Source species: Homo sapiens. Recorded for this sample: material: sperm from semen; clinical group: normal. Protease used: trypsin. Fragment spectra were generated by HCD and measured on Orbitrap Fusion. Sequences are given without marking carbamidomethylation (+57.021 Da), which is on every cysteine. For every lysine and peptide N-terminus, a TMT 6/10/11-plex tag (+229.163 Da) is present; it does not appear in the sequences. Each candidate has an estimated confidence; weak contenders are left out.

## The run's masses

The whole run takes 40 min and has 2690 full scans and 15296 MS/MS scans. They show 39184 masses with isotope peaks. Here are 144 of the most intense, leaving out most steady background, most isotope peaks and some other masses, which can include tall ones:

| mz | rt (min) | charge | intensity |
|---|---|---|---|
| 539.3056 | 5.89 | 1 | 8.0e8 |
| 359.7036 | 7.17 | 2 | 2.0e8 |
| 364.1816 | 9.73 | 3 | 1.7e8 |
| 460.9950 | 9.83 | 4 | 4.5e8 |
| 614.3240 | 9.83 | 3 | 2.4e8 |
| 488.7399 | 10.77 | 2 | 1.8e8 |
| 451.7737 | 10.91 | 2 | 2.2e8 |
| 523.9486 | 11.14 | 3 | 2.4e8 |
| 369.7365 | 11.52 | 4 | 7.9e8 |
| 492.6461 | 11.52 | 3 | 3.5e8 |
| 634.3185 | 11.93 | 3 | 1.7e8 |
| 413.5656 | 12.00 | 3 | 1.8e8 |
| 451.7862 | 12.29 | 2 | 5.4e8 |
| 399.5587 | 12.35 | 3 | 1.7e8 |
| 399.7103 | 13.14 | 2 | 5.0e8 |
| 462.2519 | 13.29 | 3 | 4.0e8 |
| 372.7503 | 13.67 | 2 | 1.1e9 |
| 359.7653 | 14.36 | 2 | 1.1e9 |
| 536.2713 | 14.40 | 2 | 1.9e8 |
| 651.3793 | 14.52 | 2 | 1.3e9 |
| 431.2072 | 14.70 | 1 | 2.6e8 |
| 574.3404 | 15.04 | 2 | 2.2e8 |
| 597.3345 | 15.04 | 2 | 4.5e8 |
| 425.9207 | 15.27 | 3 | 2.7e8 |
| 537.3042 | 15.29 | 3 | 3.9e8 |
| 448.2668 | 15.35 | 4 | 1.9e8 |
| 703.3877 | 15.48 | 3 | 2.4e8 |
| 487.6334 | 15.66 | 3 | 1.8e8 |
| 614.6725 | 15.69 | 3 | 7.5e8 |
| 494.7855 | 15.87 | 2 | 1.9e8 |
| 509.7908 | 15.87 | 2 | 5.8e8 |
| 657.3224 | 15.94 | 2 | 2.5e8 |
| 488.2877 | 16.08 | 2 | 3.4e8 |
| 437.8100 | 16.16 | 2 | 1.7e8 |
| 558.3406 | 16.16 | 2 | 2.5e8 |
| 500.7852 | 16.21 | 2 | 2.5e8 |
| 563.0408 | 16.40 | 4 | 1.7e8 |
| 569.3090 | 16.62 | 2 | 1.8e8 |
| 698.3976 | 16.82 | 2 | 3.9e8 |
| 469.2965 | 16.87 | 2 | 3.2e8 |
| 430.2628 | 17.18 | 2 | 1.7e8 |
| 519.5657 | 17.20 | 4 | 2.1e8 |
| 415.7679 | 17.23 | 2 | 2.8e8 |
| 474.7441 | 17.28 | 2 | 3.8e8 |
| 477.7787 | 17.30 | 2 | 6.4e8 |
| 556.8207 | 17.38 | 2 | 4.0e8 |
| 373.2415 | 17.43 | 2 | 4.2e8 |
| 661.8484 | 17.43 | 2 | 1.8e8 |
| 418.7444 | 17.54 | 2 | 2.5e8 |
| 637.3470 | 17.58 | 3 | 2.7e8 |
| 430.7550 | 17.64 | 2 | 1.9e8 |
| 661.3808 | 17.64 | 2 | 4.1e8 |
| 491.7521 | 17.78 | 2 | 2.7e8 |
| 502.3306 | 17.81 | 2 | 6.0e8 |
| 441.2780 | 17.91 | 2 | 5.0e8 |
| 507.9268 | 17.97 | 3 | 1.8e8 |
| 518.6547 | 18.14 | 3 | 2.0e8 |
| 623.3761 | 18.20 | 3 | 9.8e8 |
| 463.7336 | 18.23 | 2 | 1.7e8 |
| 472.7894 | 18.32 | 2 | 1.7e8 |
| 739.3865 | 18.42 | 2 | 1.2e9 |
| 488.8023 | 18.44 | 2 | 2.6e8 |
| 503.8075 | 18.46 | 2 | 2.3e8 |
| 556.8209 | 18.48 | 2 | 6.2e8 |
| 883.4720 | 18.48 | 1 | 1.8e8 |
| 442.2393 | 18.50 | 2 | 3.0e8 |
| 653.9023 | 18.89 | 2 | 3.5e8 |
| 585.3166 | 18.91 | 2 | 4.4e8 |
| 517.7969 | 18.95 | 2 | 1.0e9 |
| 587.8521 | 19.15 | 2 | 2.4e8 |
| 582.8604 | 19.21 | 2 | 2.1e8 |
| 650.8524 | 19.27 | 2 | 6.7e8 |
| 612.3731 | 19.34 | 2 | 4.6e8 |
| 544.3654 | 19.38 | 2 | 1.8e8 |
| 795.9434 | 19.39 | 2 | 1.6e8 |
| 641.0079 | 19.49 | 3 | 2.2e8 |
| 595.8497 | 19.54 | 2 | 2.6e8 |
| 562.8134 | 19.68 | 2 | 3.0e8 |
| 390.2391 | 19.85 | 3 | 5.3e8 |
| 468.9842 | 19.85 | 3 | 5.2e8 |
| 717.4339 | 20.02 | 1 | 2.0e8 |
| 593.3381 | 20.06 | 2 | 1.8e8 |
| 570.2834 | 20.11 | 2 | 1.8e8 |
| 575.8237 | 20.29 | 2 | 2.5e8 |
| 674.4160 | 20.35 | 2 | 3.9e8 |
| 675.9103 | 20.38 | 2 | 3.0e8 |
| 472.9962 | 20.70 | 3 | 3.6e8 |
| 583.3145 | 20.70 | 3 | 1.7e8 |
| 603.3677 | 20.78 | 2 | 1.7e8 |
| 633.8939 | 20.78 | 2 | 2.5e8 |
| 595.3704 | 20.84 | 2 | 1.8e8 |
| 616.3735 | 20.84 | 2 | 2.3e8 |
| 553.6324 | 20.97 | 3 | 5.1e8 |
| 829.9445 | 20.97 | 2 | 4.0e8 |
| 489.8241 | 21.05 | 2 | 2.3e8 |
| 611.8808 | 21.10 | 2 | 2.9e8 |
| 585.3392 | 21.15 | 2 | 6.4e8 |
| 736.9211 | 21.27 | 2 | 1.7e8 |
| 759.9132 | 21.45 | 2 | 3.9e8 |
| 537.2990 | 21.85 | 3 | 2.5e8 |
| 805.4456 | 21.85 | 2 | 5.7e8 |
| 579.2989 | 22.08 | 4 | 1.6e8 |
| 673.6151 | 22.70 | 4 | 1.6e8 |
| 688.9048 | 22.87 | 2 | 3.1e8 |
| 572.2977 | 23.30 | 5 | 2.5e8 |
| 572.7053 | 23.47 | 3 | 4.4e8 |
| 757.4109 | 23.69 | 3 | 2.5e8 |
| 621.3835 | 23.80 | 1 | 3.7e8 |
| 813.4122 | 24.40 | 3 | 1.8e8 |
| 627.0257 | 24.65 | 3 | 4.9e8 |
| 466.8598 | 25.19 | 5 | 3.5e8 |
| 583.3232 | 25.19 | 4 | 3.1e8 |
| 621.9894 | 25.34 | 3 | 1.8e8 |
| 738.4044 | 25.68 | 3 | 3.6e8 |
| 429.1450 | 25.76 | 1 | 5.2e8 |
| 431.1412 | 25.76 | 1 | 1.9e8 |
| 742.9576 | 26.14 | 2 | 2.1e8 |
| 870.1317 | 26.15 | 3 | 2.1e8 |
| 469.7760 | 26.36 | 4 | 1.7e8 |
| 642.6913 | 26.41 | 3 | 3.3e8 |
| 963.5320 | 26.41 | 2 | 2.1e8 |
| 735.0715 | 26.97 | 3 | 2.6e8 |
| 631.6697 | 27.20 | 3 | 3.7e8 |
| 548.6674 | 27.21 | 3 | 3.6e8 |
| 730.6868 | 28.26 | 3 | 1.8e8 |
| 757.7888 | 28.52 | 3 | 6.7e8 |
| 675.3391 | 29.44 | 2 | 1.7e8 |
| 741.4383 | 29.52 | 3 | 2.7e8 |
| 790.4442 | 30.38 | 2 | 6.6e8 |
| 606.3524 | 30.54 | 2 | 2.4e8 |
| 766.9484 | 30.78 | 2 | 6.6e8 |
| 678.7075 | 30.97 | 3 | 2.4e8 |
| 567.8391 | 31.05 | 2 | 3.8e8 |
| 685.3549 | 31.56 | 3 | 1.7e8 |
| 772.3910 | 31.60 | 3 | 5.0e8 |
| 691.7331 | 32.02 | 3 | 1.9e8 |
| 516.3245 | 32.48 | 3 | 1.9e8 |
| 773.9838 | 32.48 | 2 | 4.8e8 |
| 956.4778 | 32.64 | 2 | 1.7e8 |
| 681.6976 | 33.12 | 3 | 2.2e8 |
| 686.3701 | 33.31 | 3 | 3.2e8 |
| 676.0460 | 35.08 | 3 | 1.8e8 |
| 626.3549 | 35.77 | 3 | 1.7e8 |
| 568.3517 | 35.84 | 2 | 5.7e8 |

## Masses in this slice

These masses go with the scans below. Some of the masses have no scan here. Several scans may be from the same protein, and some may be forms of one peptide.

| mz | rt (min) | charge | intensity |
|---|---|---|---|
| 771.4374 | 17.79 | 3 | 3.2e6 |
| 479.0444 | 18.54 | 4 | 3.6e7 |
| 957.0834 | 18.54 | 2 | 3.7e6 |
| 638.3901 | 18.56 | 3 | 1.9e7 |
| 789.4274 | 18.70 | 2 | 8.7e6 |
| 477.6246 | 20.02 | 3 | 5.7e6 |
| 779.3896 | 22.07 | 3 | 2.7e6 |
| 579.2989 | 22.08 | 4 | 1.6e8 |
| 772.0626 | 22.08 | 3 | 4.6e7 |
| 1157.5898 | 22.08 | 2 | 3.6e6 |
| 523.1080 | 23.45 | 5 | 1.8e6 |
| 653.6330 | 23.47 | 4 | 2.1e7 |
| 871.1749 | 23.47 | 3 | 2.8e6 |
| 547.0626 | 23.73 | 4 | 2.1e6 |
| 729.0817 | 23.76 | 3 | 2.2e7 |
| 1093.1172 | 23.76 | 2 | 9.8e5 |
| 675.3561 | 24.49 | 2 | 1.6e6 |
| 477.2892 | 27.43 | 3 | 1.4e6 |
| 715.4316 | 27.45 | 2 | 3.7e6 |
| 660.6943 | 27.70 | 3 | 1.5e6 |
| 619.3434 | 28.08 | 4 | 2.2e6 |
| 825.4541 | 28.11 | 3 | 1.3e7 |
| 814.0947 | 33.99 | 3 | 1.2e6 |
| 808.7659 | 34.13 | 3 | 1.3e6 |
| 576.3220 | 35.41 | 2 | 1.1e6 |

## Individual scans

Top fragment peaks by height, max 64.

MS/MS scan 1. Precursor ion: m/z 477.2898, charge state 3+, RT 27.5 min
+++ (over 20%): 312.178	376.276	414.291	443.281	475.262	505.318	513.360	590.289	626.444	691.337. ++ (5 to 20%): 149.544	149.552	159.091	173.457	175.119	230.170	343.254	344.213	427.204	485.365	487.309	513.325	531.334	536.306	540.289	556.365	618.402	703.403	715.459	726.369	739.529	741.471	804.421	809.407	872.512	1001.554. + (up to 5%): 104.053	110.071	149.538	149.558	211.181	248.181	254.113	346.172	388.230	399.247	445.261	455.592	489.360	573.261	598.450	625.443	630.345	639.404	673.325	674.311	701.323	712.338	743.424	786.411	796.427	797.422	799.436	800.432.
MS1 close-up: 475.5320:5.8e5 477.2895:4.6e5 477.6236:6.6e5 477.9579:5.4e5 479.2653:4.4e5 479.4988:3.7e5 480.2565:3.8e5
Potential peptides:
1. LAVLITN[+0.9840]SNVR - firm
Protein: Galactokinase (GALK1, P51570)
Peak labels:
y1 175.119
y3 388.230
y4 475.262
y5 590.289
y6 691.337
y6^2 346.172
y7 804.421
b1 343.254
b2 414.291
b3 513.360
b4 626.444
b5 739.529
y5-NH3 573.261
y6-H2O 673.325
y6-NH3 674.311
y7-H2O 786.411
a3 485.365
a4 598.450
intact tag 230.170

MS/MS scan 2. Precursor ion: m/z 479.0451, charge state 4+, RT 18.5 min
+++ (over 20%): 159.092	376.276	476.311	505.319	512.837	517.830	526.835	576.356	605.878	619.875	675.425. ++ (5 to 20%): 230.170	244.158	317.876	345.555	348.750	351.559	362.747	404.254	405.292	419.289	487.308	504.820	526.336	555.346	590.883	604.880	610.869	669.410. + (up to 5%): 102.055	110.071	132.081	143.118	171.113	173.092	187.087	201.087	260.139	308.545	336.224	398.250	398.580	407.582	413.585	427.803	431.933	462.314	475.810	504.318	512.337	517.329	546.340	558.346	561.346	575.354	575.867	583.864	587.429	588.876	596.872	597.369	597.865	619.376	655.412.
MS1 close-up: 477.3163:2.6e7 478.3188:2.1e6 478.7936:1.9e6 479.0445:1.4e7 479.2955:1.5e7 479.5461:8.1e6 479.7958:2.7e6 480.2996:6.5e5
Potential peptides:
1. KHINTWVAEK - firm
Protein: Serpin B6 (SERPINB6, P35237)
Peak labels:
y1 376.276
y2 505.319
y3 576.356
y4 675.425
b1 587.429
b2^2 362.747
b3^2 419.289
b4^2 476.311
b4^3 317.876
b5^2 526.835
b5^3 351.559
b6^2 619.875
b6^3 413.585
b7^2 669.410
y2-H2O 487.308
y2-H2O^2 244.158
y3-H2O 558.346
b5-H2O^2 517.830
b6-H2O^2 610.869
internal-VA-CO 143.118
internal-VA 171.113
internal-AE-CO 173.092
internal-AE 201.087
immonium E 102.055
immonium H 110.071
immonium W 159.092
intact tag 230.170

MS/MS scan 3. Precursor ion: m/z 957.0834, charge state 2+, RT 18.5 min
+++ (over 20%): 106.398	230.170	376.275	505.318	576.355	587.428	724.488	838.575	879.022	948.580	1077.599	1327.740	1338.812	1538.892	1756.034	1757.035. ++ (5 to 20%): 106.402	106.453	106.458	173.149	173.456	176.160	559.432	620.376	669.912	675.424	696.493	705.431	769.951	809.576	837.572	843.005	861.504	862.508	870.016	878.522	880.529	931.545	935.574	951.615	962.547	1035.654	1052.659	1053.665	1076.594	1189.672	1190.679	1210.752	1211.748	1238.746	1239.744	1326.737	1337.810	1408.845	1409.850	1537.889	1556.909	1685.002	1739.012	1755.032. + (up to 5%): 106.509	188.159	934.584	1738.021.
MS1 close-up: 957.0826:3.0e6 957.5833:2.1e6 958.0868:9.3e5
Same neutral mass as scan 2, at another charge and at about the same time. The peaks in common include that scan's b1, y1, y2, y3 and y4.
Potential peptides:
1. KHINTWVAEK - firm
Protein: Serpin B6 (SERPINB6, P35237)
Peak labels:
y1 376.275
y2 505.318
y3 576.355
y4 675.424
y5 861.504
y6 962.547
y7 1076.594
y8 1189.672
y9 1326.737
b1 587.428
b2 724.488
b3 837.572
b4 951.615
b5 1052.659
b6 1238.746
b7 1337.810
b8 1408.845
b9 1537.889
b4-NH3 934.584
a1 559.432
a2 696.493
a3 809.576
a6 1210.752
intact tag 230.170
b3 isotope 838.575

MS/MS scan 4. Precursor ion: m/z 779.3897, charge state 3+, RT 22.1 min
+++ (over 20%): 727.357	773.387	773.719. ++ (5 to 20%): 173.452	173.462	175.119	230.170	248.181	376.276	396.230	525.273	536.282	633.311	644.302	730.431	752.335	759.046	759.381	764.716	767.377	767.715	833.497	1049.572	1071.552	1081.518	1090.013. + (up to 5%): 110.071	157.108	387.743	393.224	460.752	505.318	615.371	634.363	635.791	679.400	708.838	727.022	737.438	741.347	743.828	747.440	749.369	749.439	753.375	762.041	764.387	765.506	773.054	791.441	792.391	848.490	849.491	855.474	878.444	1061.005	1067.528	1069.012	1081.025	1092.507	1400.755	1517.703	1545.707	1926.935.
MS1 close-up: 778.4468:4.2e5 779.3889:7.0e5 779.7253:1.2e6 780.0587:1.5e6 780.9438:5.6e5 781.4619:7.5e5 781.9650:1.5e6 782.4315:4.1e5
Potential peptides:
1. MKDTDSEEEIREAFR with a sodium ion in place of a proton (+21.982 Da) (unlocalised) - good
Protein: Calmodulin-1 (CALM1, P0DP23)
Peak labels:
y1 175.119
y3 393.224
y6^2 396.230
y7^2 460.752
y8^2 525.273
y10^2 633.311
y12^2 741.347
b3 855.474
b5 1071.552
b5^2 536.282
b8^2 708.838
b9 1545.707
b14^2 1081.518
y1-H2O 157.108
p-H2O^3 773.387
p-NH3^3 773.719
intact tag 230.170

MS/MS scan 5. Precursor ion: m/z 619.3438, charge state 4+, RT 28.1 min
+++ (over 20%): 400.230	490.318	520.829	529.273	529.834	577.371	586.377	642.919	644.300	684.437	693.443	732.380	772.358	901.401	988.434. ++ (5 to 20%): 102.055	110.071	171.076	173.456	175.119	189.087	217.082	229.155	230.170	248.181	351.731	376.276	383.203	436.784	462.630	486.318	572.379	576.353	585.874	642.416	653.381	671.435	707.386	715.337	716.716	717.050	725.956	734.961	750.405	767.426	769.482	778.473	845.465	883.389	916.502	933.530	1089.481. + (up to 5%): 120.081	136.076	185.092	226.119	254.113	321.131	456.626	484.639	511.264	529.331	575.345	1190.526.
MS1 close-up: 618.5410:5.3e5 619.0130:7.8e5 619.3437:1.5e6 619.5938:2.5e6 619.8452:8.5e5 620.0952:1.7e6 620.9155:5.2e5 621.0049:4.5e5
Potential peptides:
1. KDGLVSLLTTSEGADEPQR - firm
Protein: Galactokinase (GALK1, P51570)
Peak labels:
y1 175.119
y3 400.230
y4 529.273
y5 644.300
y6 715.337
y7 772.358
y8 901.401
y9 988.434
y10 1089.481
y11 1190.526
b2^2 351.731
b4^2 436.784
b5^2 486.318
b6^2 529.834
b7^2 586.377
b8^2 642.919
b9^2 693.443
y3-NH3 383.203
y4-H2O 511.264
y8-H2O 883.389
b6-H2O^2 520.829
b7-H2O^2 577.371
b10-H2O^2 734.961
b11-H2O^2 778.473
internal-TS-H2O 171.076
internal-TS 189.087
internal-SE 217.082
internal-PQ 226.119
immonium E 102.055
intact tag 230.170

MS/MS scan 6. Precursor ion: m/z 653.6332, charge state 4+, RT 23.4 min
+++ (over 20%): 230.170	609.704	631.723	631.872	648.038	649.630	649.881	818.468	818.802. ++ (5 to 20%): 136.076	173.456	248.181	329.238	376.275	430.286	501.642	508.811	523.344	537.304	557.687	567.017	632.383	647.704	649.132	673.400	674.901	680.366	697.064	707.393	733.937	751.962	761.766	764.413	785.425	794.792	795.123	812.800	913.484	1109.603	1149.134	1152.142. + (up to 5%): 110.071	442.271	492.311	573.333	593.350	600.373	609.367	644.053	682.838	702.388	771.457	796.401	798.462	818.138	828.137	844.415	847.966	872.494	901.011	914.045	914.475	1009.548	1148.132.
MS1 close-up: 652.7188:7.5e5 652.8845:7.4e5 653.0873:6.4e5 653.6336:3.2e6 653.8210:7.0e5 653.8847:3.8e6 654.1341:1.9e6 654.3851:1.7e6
Potential peptides:
1. VSKNEEKPVQMMFK - firm
Protein: Serpin B6 (SERPINB6, P35237)
Peak labels:
y1 376.275
y2 523.344
y4 785.425
y5 913.484
y7 1109.603
y8^2 733.937
y9^2 798.462
y13^3 761.766
b1 329.238
b5^2 508.811
b6^2 573.333
b7^2 751.962
b7^3 501.642
b9^3 567.017
b10^2 914.045
b10^3 609.704
b12^3 697.064
p-H2O^4 649.132
intact tag 230.170

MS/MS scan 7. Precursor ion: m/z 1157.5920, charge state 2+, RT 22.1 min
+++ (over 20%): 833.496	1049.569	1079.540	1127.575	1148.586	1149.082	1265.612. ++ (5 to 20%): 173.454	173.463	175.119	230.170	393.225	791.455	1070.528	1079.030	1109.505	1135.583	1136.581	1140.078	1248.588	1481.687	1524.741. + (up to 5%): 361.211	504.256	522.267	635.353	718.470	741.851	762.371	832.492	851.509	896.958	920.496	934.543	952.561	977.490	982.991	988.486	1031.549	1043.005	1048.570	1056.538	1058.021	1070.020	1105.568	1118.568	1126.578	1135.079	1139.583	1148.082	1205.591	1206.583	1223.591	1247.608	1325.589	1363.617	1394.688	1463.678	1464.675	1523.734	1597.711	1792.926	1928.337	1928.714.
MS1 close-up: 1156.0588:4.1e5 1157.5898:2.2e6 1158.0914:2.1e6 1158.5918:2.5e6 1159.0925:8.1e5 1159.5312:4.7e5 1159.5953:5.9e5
Compared with scan 4, the neutral mass is about 21.98 Da lighter. Recurring here: that scan's y1 and y3. Moved by the same mass, divided by the ion's charge: scan 4's b3 to 833.496, b5 to 1049.569, b9 to 1523.734, b14^2 to 1070.528.
Potential peptides:
1. MKDTDSEEEIREAFR - firm
Protein: Calmodulin-1 (CALM1, P0DP23)
Peak labels:
y1 175.119
y3 393.225
y4 522.267
y6 791.455
y7 920.496
y10 1265.612
y12 1481.687
y14^2 977.490
b1 361.211
b2 718.470
b3 833.496
b4 934.543
b5 1049.569
b8 1394.688
b9 1523.734
b9^2 762.371
b11 1792.926
b11^2 896.958
b14^2 1070.528
y4-H2O 504.256
y10-H2O 1247.608
y10-NH3 1248.588
y11-NH3 1363.617
y12-H2O 1463.678
b13-NH3^2 988.486
p-H2O^2 1148.586
p-NH3^2 1149.082
intact tag 230.170
y12-H2O isotope 1464.675
b9 isotope 1524.741

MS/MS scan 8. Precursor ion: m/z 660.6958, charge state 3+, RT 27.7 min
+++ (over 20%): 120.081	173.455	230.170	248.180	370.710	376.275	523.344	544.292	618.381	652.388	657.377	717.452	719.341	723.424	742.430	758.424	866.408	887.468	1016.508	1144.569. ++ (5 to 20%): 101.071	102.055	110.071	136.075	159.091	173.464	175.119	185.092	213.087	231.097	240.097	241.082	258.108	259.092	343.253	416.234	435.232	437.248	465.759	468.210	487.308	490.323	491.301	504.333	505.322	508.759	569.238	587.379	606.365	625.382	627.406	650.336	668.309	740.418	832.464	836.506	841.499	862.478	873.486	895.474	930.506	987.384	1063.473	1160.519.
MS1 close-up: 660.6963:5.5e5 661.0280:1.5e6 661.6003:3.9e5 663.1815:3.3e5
Potential peptides:
1. ADQLTEEQIAEFK - firm
Protein: Calmodulin-1 (CALM1, P0DP23)
Peak labels:
y1 376.275
y2 523.344
y3 652.388
y4 723.424
y5 836.506
b2 416.234
b3 544.292
b4 657.377
b5 758.424
b6 887.468
b7 1016.508
b8 1144.569
b5-H2O 740.418
internal-TE-H2O 213.087
internal-TE 231.097
internal-EQ-H2O 240.097
internal-EE-H2O 241.082
internal-EQ 258.108
internal-EE 259.092
immonium Q 101.071
immonium E 102.055
immonium F 120.081
intact tag 230.170

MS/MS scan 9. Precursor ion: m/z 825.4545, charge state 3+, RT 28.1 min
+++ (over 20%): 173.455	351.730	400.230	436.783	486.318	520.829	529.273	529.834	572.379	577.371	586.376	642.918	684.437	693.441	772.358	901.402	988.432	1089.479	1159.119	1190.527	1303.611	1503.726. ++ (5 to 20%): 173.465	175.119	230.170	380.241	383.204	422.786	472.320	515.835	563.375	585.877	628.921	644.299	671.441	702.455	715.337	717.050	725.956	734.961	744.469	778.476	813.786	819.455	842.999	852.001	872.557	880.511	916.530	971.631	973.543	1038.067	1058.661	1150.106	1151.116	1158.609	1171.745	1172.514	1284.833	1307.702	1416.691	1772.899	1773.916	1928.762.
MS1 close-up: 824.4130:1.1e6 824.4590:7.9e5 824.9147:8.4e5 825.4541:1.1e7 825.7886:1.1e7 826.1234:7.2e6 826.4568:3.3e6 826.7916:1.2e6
The same neutral mass as scan 5, at another charge and at about the same time. Shared peaks include scan 5's y4, y5, y6, y7, y8, y9, y10 and y11.
Potential peptides:
1. KDGLVSLLTTSEGADEPQR - firm
Protein: Galactokinase (GALK1, P51570)
Peak labels:
y1 175.119
y3 400.230
y4 529.273
y5 644.299
y6 715.337
y7 772.358
y8 901.402
y9 988.432
y10 1089.479
y11 1190.527
y12 1303.611
y13 1416.691
y14 1503.726
y17 1772.899
b2 702.455
b2^2 351.730
b3^2 380.241
b4 872.557
b4^2 436.783
b5 971.631
b5^2 486.318
b6 1058.661
b6^2 529.834
b7 1171.745
b7^2 586.376
b8 1284.833
b8^2 642.918
b9^2 693.441
b12^2 852.001
b13^2 880.511
b15^2 973.543
b16^2 1038.067
y3-NH3 383.204
y11-H2O 1172.514
b2-H2O 684.437
b6-H2O^2 520.829
b7-H2O^2 577.371
b10-H2O^2 734.961
b11-H2O^2 778.476
b12-H2O^2 842.999
p-H2O^3 819.455
intact tag 230.170
y17 isotope 1773.916

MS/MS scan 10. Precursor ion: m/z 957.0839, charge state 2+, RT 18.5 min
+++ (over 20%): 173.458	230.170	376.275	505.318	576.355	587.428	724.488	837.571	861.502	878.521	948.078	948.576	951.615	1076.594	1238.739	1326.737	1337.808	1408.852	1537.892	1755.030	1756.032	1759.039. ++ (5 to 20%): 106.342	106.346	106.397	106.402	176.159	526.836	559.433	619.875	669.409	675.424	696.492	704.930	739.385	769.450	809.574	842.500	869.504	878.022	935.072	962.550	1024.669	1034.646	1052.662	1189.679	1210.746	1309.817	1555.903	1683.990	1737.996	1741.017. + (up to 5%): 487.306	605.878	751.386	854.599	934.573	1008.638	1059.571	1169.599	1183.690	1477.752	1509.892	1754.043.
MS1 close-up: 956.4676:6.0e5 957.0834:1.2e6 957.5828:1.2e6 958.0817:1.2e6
Same precursor as scan 3 and at about the same time. Recurring here: that scan's y2, y3, y4, y5, y6, y7, y8 and y9.
Potential peptides:
1. KHINTWVAEK - firm
Protein: Serpin B6 (SERPINB6, P35237)
Peak labels:
y1 376.275
y2 505.318
y3 576.355
y4 675.424
y5 861.502
y6 962.550
y7 1076.594
y8 1189.679
y9 1326.737
b1 587.428
b2 724.488
b3 837.571
b4 951.615
b5 1052.662
b5^2 526.836
b6 1238.739
b6^2 619.875
b7 1337.808
b7^2 669.409
b8 1408.852
b8^2 704.930
b9 1537.892
b9^2 769.450
y2-H2O 487.306
y7-NH3 1059.571
b5-H2O 1034.646
a1 559.433
a2 696.492
a3 809.574
a5 1024.669
a6 1210.746
a7 1309.817
a9 1509.892
p-H2O^2 948.078
p-NH3^2 948.576
intact tag 230.170

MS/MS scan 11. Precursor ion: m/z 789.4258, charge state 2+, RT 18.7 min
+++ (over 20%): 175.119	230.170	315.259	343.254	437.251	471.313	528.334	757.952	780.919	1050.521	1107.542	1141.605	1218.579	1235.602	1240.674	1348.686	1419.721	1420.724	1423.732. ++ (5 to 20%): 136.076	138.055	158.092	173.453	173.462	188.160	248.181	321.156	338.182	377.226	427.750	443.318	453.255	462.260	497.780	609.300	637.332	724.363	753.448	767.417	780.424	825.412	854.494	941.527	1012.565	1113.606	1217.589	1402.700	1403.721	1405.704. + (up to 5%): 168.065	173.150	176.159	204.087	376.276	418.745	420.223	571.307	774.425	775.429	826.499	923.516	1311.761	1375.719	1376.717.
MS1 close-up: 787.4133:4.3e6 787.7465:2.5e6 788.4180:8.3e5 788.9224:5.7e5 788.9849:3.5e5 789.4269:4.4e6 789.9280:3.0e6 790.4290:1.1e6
Potential peptides:
1. LQGPQTSAEVYR - firm
Protein: Glycerol-3-phosphate dehydrogenase 1-like protein (GPD1L, Q8N335)
Peak labels:
y1 175.119
y2 338.182
y3 437.251
y5 637.332
y6 724.363
y7 825.412
y9 1050.521
y10 1107.542
y11 1235.602
b1 343.254
b2 471.313
b3 528.334
b5 753.448
b6 854.494
b7 941.527
b8 1012.565
b9 1141.605
b10 1240.674
y1-NH3 158.092
y2-NH3 321.156
y3-NH3 420.223
y11-H2O 1217.589
y11-NH3 1218.579
y11-H2O^2 609.300
b7-H2O 923.516
a1 315.259
a2 443.318
a6 826.499
a9 1113.606
p-H2O^2 780.424
p-NH3^2 780.919
immonium Y 136.076
intact tag 230.170

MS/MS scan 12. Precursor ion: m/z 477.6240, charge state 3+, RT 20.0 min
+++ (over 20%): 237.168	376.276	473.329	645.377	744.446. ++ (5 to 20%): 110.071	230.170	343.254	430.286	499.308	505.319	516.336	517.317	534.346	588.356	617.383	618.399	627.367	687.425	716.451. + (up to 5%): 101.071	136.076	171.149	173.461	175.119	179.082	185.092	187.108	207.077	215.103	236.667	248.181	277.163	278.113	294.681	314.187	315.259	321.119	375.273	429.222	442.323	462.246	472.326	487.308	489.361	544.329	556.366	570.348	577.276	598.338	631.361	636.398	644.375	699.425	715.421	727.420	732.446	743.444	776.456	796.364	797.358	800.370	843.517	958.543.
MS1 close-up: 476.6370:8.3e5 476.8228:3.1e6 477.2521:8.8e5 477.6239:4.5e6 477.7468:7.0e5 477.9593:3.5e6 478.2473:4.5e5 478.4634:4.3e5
Potential peptides:
1. ISSQVVDPK - firm
Protein: Biorientation of chromosomes in cell division protein 1-like 2 (BOD1L2, Q8IYS8)
Peak labels:
y1 376.276
y2 473.329
y2^2 237.168
y3 588.356
y3^2 294.681
y4 687.425
b1 343.254
b2 430.286
b3 517.317
b4 645.377
b5 744.446
b6 843.517
b7 958.543
y3-H2O 570.348
b3-H2O 499.308
b4-H2O 627.367
b5-NH3 727.420
a1 315.259
a4 617.383
a5 716.451
internal-VD-CO 187.108
internal-VD 215.103
immonium Q 101.071
intact tag 230.170

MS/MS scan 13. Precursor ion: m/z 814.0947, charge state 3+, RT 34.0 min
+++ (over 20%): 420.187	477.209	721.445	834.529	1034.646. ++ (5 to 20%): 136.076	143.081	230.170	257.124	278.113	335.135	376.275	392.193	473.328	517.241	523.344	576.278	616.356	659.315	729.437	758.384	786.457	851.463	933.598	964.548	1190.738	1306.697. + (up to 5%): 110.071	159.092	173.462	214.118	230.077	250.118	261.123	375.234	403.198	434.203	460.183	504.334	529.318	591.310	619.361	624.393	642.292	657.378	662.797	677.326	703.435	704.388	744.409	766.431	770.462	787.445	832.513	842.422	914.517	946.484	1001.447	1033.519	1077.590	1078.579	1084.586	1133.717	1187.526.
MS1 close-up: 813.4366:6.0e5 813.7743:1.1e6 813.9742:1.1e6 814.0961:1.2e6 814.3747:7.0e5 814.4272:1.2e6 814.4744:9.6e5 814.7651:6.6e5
Potential peptides:
1. VQEAIQEGIASATM[+15.9949]FDGAK - good
Protein: Cytosolic 5'-nucleotidase 1B (NT5C1B, Q96P26)
Peak labels:
y1 376.275
y3 504.334
y4 619.361
y5 766.431
b4 657.378
b5 770.462
b8 1084.586
intact tag 230.170
Looks chimeric with: IADSIGCSTNNILFLTDVTR/3 at m/z 813.76, with y3 375.234, b3 529.318, y5 591.310, b4 616.356, b5 729.437, b6 786.457, y7 851.463, b7 946.484, y8 964.548, b8 1033.519

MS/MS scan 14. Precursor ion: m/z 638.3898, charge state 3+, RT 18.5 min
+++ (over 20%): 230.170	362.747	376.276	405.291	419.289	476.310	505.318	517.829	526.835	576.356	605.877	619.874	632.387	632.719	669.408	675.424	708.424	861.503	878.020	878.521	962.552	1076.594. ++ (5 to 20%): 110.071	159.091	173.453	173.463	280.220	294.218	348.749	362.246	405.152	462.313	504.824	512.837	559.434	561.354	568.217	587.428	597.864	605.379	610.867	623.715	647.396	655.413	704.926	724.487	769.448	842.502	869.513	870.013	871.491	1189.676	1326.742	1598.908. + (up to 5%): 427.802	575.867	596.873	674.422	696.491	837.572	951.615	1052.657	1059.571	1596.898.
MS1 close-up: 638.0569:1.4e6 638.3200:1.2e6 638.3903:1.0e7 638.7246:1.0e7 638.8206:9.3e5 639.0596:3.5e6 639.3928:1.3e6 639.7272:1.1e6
Same neutral mass as scan 2, in a different charge state and at about the same time. Recurring here: scan 2's b4^2, b5^2, b6^2, b7^2, y1, y2, y3 and y4.
Potential peptides:
1. KHINTWVAEK - firm
Protein: Serpin B6 (SERPINB6, P35237)
Peak labels:
y1 376.276
y2 505.318
y3 576.356
y4 675.424
y5 861.503
y6 962.552
y7 1076.594
y8 1189.676
y9 1326.742
b1 587.428
b1^2 294.218
b2 724.487
b2^2 362.747
b3 837.572
b3^2 419.289
b4 951.615
b4^2 476.310
b5 1052.657
b5^2 526.835
b6^2 619.874
b7^2 669.408
b8^2 704.926
b9^2 769.448
y7-NH3 1059.571
b5-H2O^2 517.829
b6-H2O^2 610.867
a1 559.434
a2 696.491
p-H2O^3 632.387
p-NH3^3 632.719
immonium H 110.071
immonium W 159.091
intact tag 230.170

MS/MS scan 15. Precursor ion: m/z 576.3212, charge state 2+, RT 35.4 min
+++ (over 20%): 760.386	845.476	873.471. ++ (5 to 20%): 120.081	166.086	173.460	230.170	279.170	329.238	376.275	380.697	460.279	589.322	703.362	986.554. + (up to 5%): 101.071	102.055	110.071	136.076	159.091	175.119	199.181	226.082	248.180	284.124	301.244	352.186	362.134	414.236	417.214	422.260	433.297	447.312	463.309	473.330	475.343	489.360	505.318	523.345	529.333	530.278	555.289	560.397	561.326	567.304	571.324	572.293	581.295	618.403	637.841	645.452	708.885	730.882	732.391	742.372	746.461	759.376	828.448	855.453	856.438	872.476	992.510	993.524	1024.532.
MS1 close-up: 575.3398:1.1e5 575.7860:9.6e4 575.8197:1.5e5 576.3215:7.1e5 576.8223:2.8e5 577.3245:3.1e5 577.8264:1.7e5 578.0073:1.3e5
Potential peptides:
1. VMENGLLF - firm
Protein: Glycerol-3-phosphate dehydrogenase 1-like protein (GPD1L, Q8N335)
Peak labels:
y1 166.086
y2 279.170
b1 329.238
b2 460.279
b3 589.322
b4 703.362
b5 760.386
b6 873.471
b7 986.554
b5-H2O 742.372
b6-H2O 855.453
b6-NH3 856.438
a1 301.244
a3 561.326
a5 732.391
a6 845.476
immonium E 102.055
immonium F 120.081
intact tag 230.170

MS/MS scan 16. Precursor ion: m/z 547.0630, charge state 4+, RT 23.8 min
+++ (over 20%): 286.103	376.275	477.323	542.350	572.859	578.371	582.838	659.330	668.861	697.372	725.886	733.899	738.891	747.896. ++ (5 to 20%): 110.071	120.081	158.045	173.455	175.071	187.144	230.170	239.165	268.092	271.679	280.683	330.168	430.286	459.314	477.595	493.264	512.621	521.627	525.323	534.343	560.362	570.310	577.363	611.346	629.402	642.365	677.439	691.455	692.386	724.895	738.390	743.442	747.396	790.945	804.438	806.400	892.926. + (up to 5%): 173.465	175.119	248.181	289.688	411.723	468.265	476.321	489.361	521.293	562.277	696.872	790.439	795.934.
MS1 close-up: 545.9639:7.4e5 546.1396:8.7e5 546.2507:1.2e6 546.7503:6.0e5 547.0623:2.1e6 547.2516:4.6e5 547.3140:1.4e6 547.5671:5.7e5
Potential peptides:
1. SLFDKDGDGTITTK - firm
Protein: Calmodulin-1 (CALM1, P0DP23)
Peak labels:
y1 376.275
y2 477.323
y2^2 239.165
y3 578.371
y3^2 289.688
y4 691.455
b2 430.286
b4 692.386
b5^2 525.323
b6^2 582.838
b7^2 611.346
b8^2 668.861
b9^2 697.372
b10^2 747.896
b11^2 804.438
y2-H2O 459.314
y3-H2O 560.362
y3-H2O^2 280.683
b10-H2O^2 738.891
immonium F 120.081
intact tag 230.170

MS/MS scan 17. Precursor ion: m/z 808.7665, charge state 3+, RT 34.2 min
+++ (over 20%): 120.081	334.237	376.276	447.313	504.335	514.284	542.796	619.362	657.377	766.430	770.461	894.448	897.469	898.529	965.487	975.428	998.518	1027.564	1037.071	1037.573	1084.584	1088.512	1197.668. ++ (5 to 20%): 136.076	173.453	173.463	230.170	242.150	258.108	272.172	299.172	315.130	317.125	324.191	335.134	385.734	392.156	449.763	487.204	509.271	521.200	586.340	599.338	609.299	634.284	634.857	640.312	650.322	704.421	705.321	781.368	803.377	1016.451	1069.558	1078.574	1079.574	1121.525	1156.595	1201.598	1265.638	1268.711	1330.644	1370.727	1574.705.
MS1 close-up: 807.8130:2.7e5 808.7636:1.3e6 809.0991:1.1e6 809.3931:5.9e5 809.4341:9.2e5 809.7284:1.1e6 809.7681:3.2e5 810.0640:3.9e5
Compared with scan 13, the neutral mass is about 15.98 Da lighter. Recurring here: scan 13's b4, b5, b8, y1, y3, y4 and y5.
Potential peptides:
1. VQEAIQEGIASATMFDGAK - firm
Protein: Cytosolic 5'-nucleotidase 1B (NT5C1B, Q96P26)
Peak labels:
y1 376.276
y2 447.313
y3 504.335
y4 619.362
y5 766.430
y6 897.469
y7 998.518
y8 1069.558
y9 1156.595
b3 586.340
b4 657.377
b5 770.461
b7 1027.564
b8 1084.584
b9 1197.668
b10 1268.711
internal-IQ 242.150
internal-QE 258.108
internal-QEG 315.130
immonium F 120.081
intact tag 230.170

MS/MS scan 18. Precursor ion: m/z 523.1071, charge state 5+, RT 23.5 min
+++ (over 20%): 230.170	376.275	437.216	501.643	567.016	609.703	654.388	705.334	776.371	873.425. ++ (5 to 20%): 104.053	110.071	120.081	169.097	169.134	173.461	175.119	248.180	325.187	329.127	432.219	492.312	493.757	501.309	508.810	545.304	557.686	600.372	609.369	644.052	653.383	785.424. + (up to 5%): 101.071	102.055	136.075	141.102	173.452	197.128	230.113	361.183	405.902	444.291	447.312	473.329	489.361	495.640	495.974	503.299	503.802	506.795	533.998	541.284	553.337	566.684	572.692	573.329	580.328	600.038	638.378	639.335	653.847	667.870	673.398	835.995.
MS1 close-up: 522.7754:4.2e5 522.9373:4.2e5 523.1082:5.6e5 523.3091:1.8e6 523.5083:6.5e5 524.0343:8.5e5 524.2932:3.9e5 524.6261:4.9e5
Same neutral mass as scan 6, at another charge and at about the same time. Recurring here: that scan's b5^2, b6^2, b7^3, b9^3, b10^3, y1 and y4.
Potential peptides:
1. VSKNEEKPVQMMFK - firm
Protein: Serpin B6 (SERPINB6, P35237)
Peak labels:
y1 376.275
y3 654.388
y4 785.424
b4^2 444.291
b5^2 508.810
b6^2 573.329
b7^3 501.643
b8^3 533.998
b9^3 567.016
b10^3 609.703
b11^3 653.383
internal-PVQ 325.187
immonium Q 101.071
immonium E 102.055
immonium M 104.053
immonium F 120.081
intact tag 230.170

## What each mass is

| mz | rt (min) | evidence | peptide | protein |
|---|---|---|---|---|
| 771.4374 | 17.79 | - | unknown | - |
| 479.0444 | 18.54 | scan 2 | KHINTWVAEK | SERPINB6 |
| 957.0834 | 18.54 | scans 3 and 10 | KHINTWVAEK | SERPINB6 |
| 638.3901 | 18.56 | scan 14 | KHINTWVAEK | SERPINB6 |
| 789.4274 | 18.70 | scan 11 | LQGPQTSAEVYR | GPD1L |
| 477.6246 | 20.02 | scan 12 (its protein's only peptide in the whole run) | ISSQVVDPK | BOD1L2 (rests on one peptide) |
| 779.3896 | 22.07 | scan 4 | MKDTDSEEEIREAFR with a sodium ion in place of a proton (+21.982 Da) (unlocalised) | CALM1 |
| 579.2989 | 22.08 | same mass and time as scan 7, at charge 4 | MKDTDSEEEIREAFR | CALM1 |
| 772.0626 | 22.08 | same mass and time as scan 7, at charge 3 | MKDTDSEEEIREAFR | CALM1 |
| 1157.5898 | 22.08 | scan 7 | MKDTDSEEEIREAFR | CALM1 |
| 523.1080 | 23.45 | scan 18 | VSKNEEKPVQMMFK | SERPINB6 |
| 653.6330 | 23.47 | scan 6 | VSKNEEKPVQMMFK | SERPINB6 |
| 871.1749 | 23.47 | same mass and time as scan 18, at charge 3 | VSKNEEKPVQMMFK | SERPINB6 |
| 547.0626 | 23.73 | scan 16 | SLFDKDGDGTITTK | CALM1 |
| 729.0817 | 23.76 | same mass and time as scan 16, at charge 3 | SLFDKDGDGTITTK | CALM1 |
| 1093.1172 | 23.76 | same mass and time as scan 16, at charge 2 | SLFDKDGDGTITTK | CALM1 |
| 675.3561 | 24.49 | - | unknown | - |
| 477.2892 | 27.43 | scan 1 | LAVLITN[+0.9840]SNVR | GALK1 |
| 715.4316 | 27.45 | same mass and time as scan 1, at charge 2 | LAVLITN[+0.9840]SNVR | GALK1 |
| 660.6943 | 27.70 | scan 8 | ADQLTEEQIAEFK | CALM1 |
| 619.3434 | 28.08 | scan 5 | KDGLVSLLTTSEGADEPQR | GALK1 |
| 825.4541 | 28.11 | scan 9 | KDGLVSLLTTSEGADEPQR | GALK1 |
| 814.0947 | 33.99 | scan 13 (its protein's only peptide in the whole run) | VQEAIQEGIASATM[+15.9949]FDGAK | NT5C1B (rests on one peptide) |
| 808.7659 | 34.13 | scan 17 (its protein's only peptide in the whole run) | VQEAIQEGIASATMFDGAK | NT5C1B (rests on one peptide) |
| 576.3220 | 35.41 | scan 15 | VMENGLLF | GPD1L |

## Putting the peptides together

- Scans 1, 5 and 9: 2 peptides of Galactokinase (GALK1, P51570). These scans cover residues 69-87 and 218-228 of its 392 residues.
- Scans 2, 3, 6, 10, 14 and 18: 2 peptides of Serpin B6 (SERPINB6, P35237). These scans cover residues 132-141 and 189-202 of its 376 residues.
- Scans 4, 7, 8 and 16: 3 peptides of Calmodulin-1 (CALM1, P0DP23). These scans cover residues 2-14, 18-31 and 77-91 of its 149 residues.
- Scans 11 and 15: 2 peptides of Glycerol-3-phosphate dehydrogenase 1-like protein (GPD1L, Q8N335). These scans cover residues 172-179 and 299-310 of its 351 residues.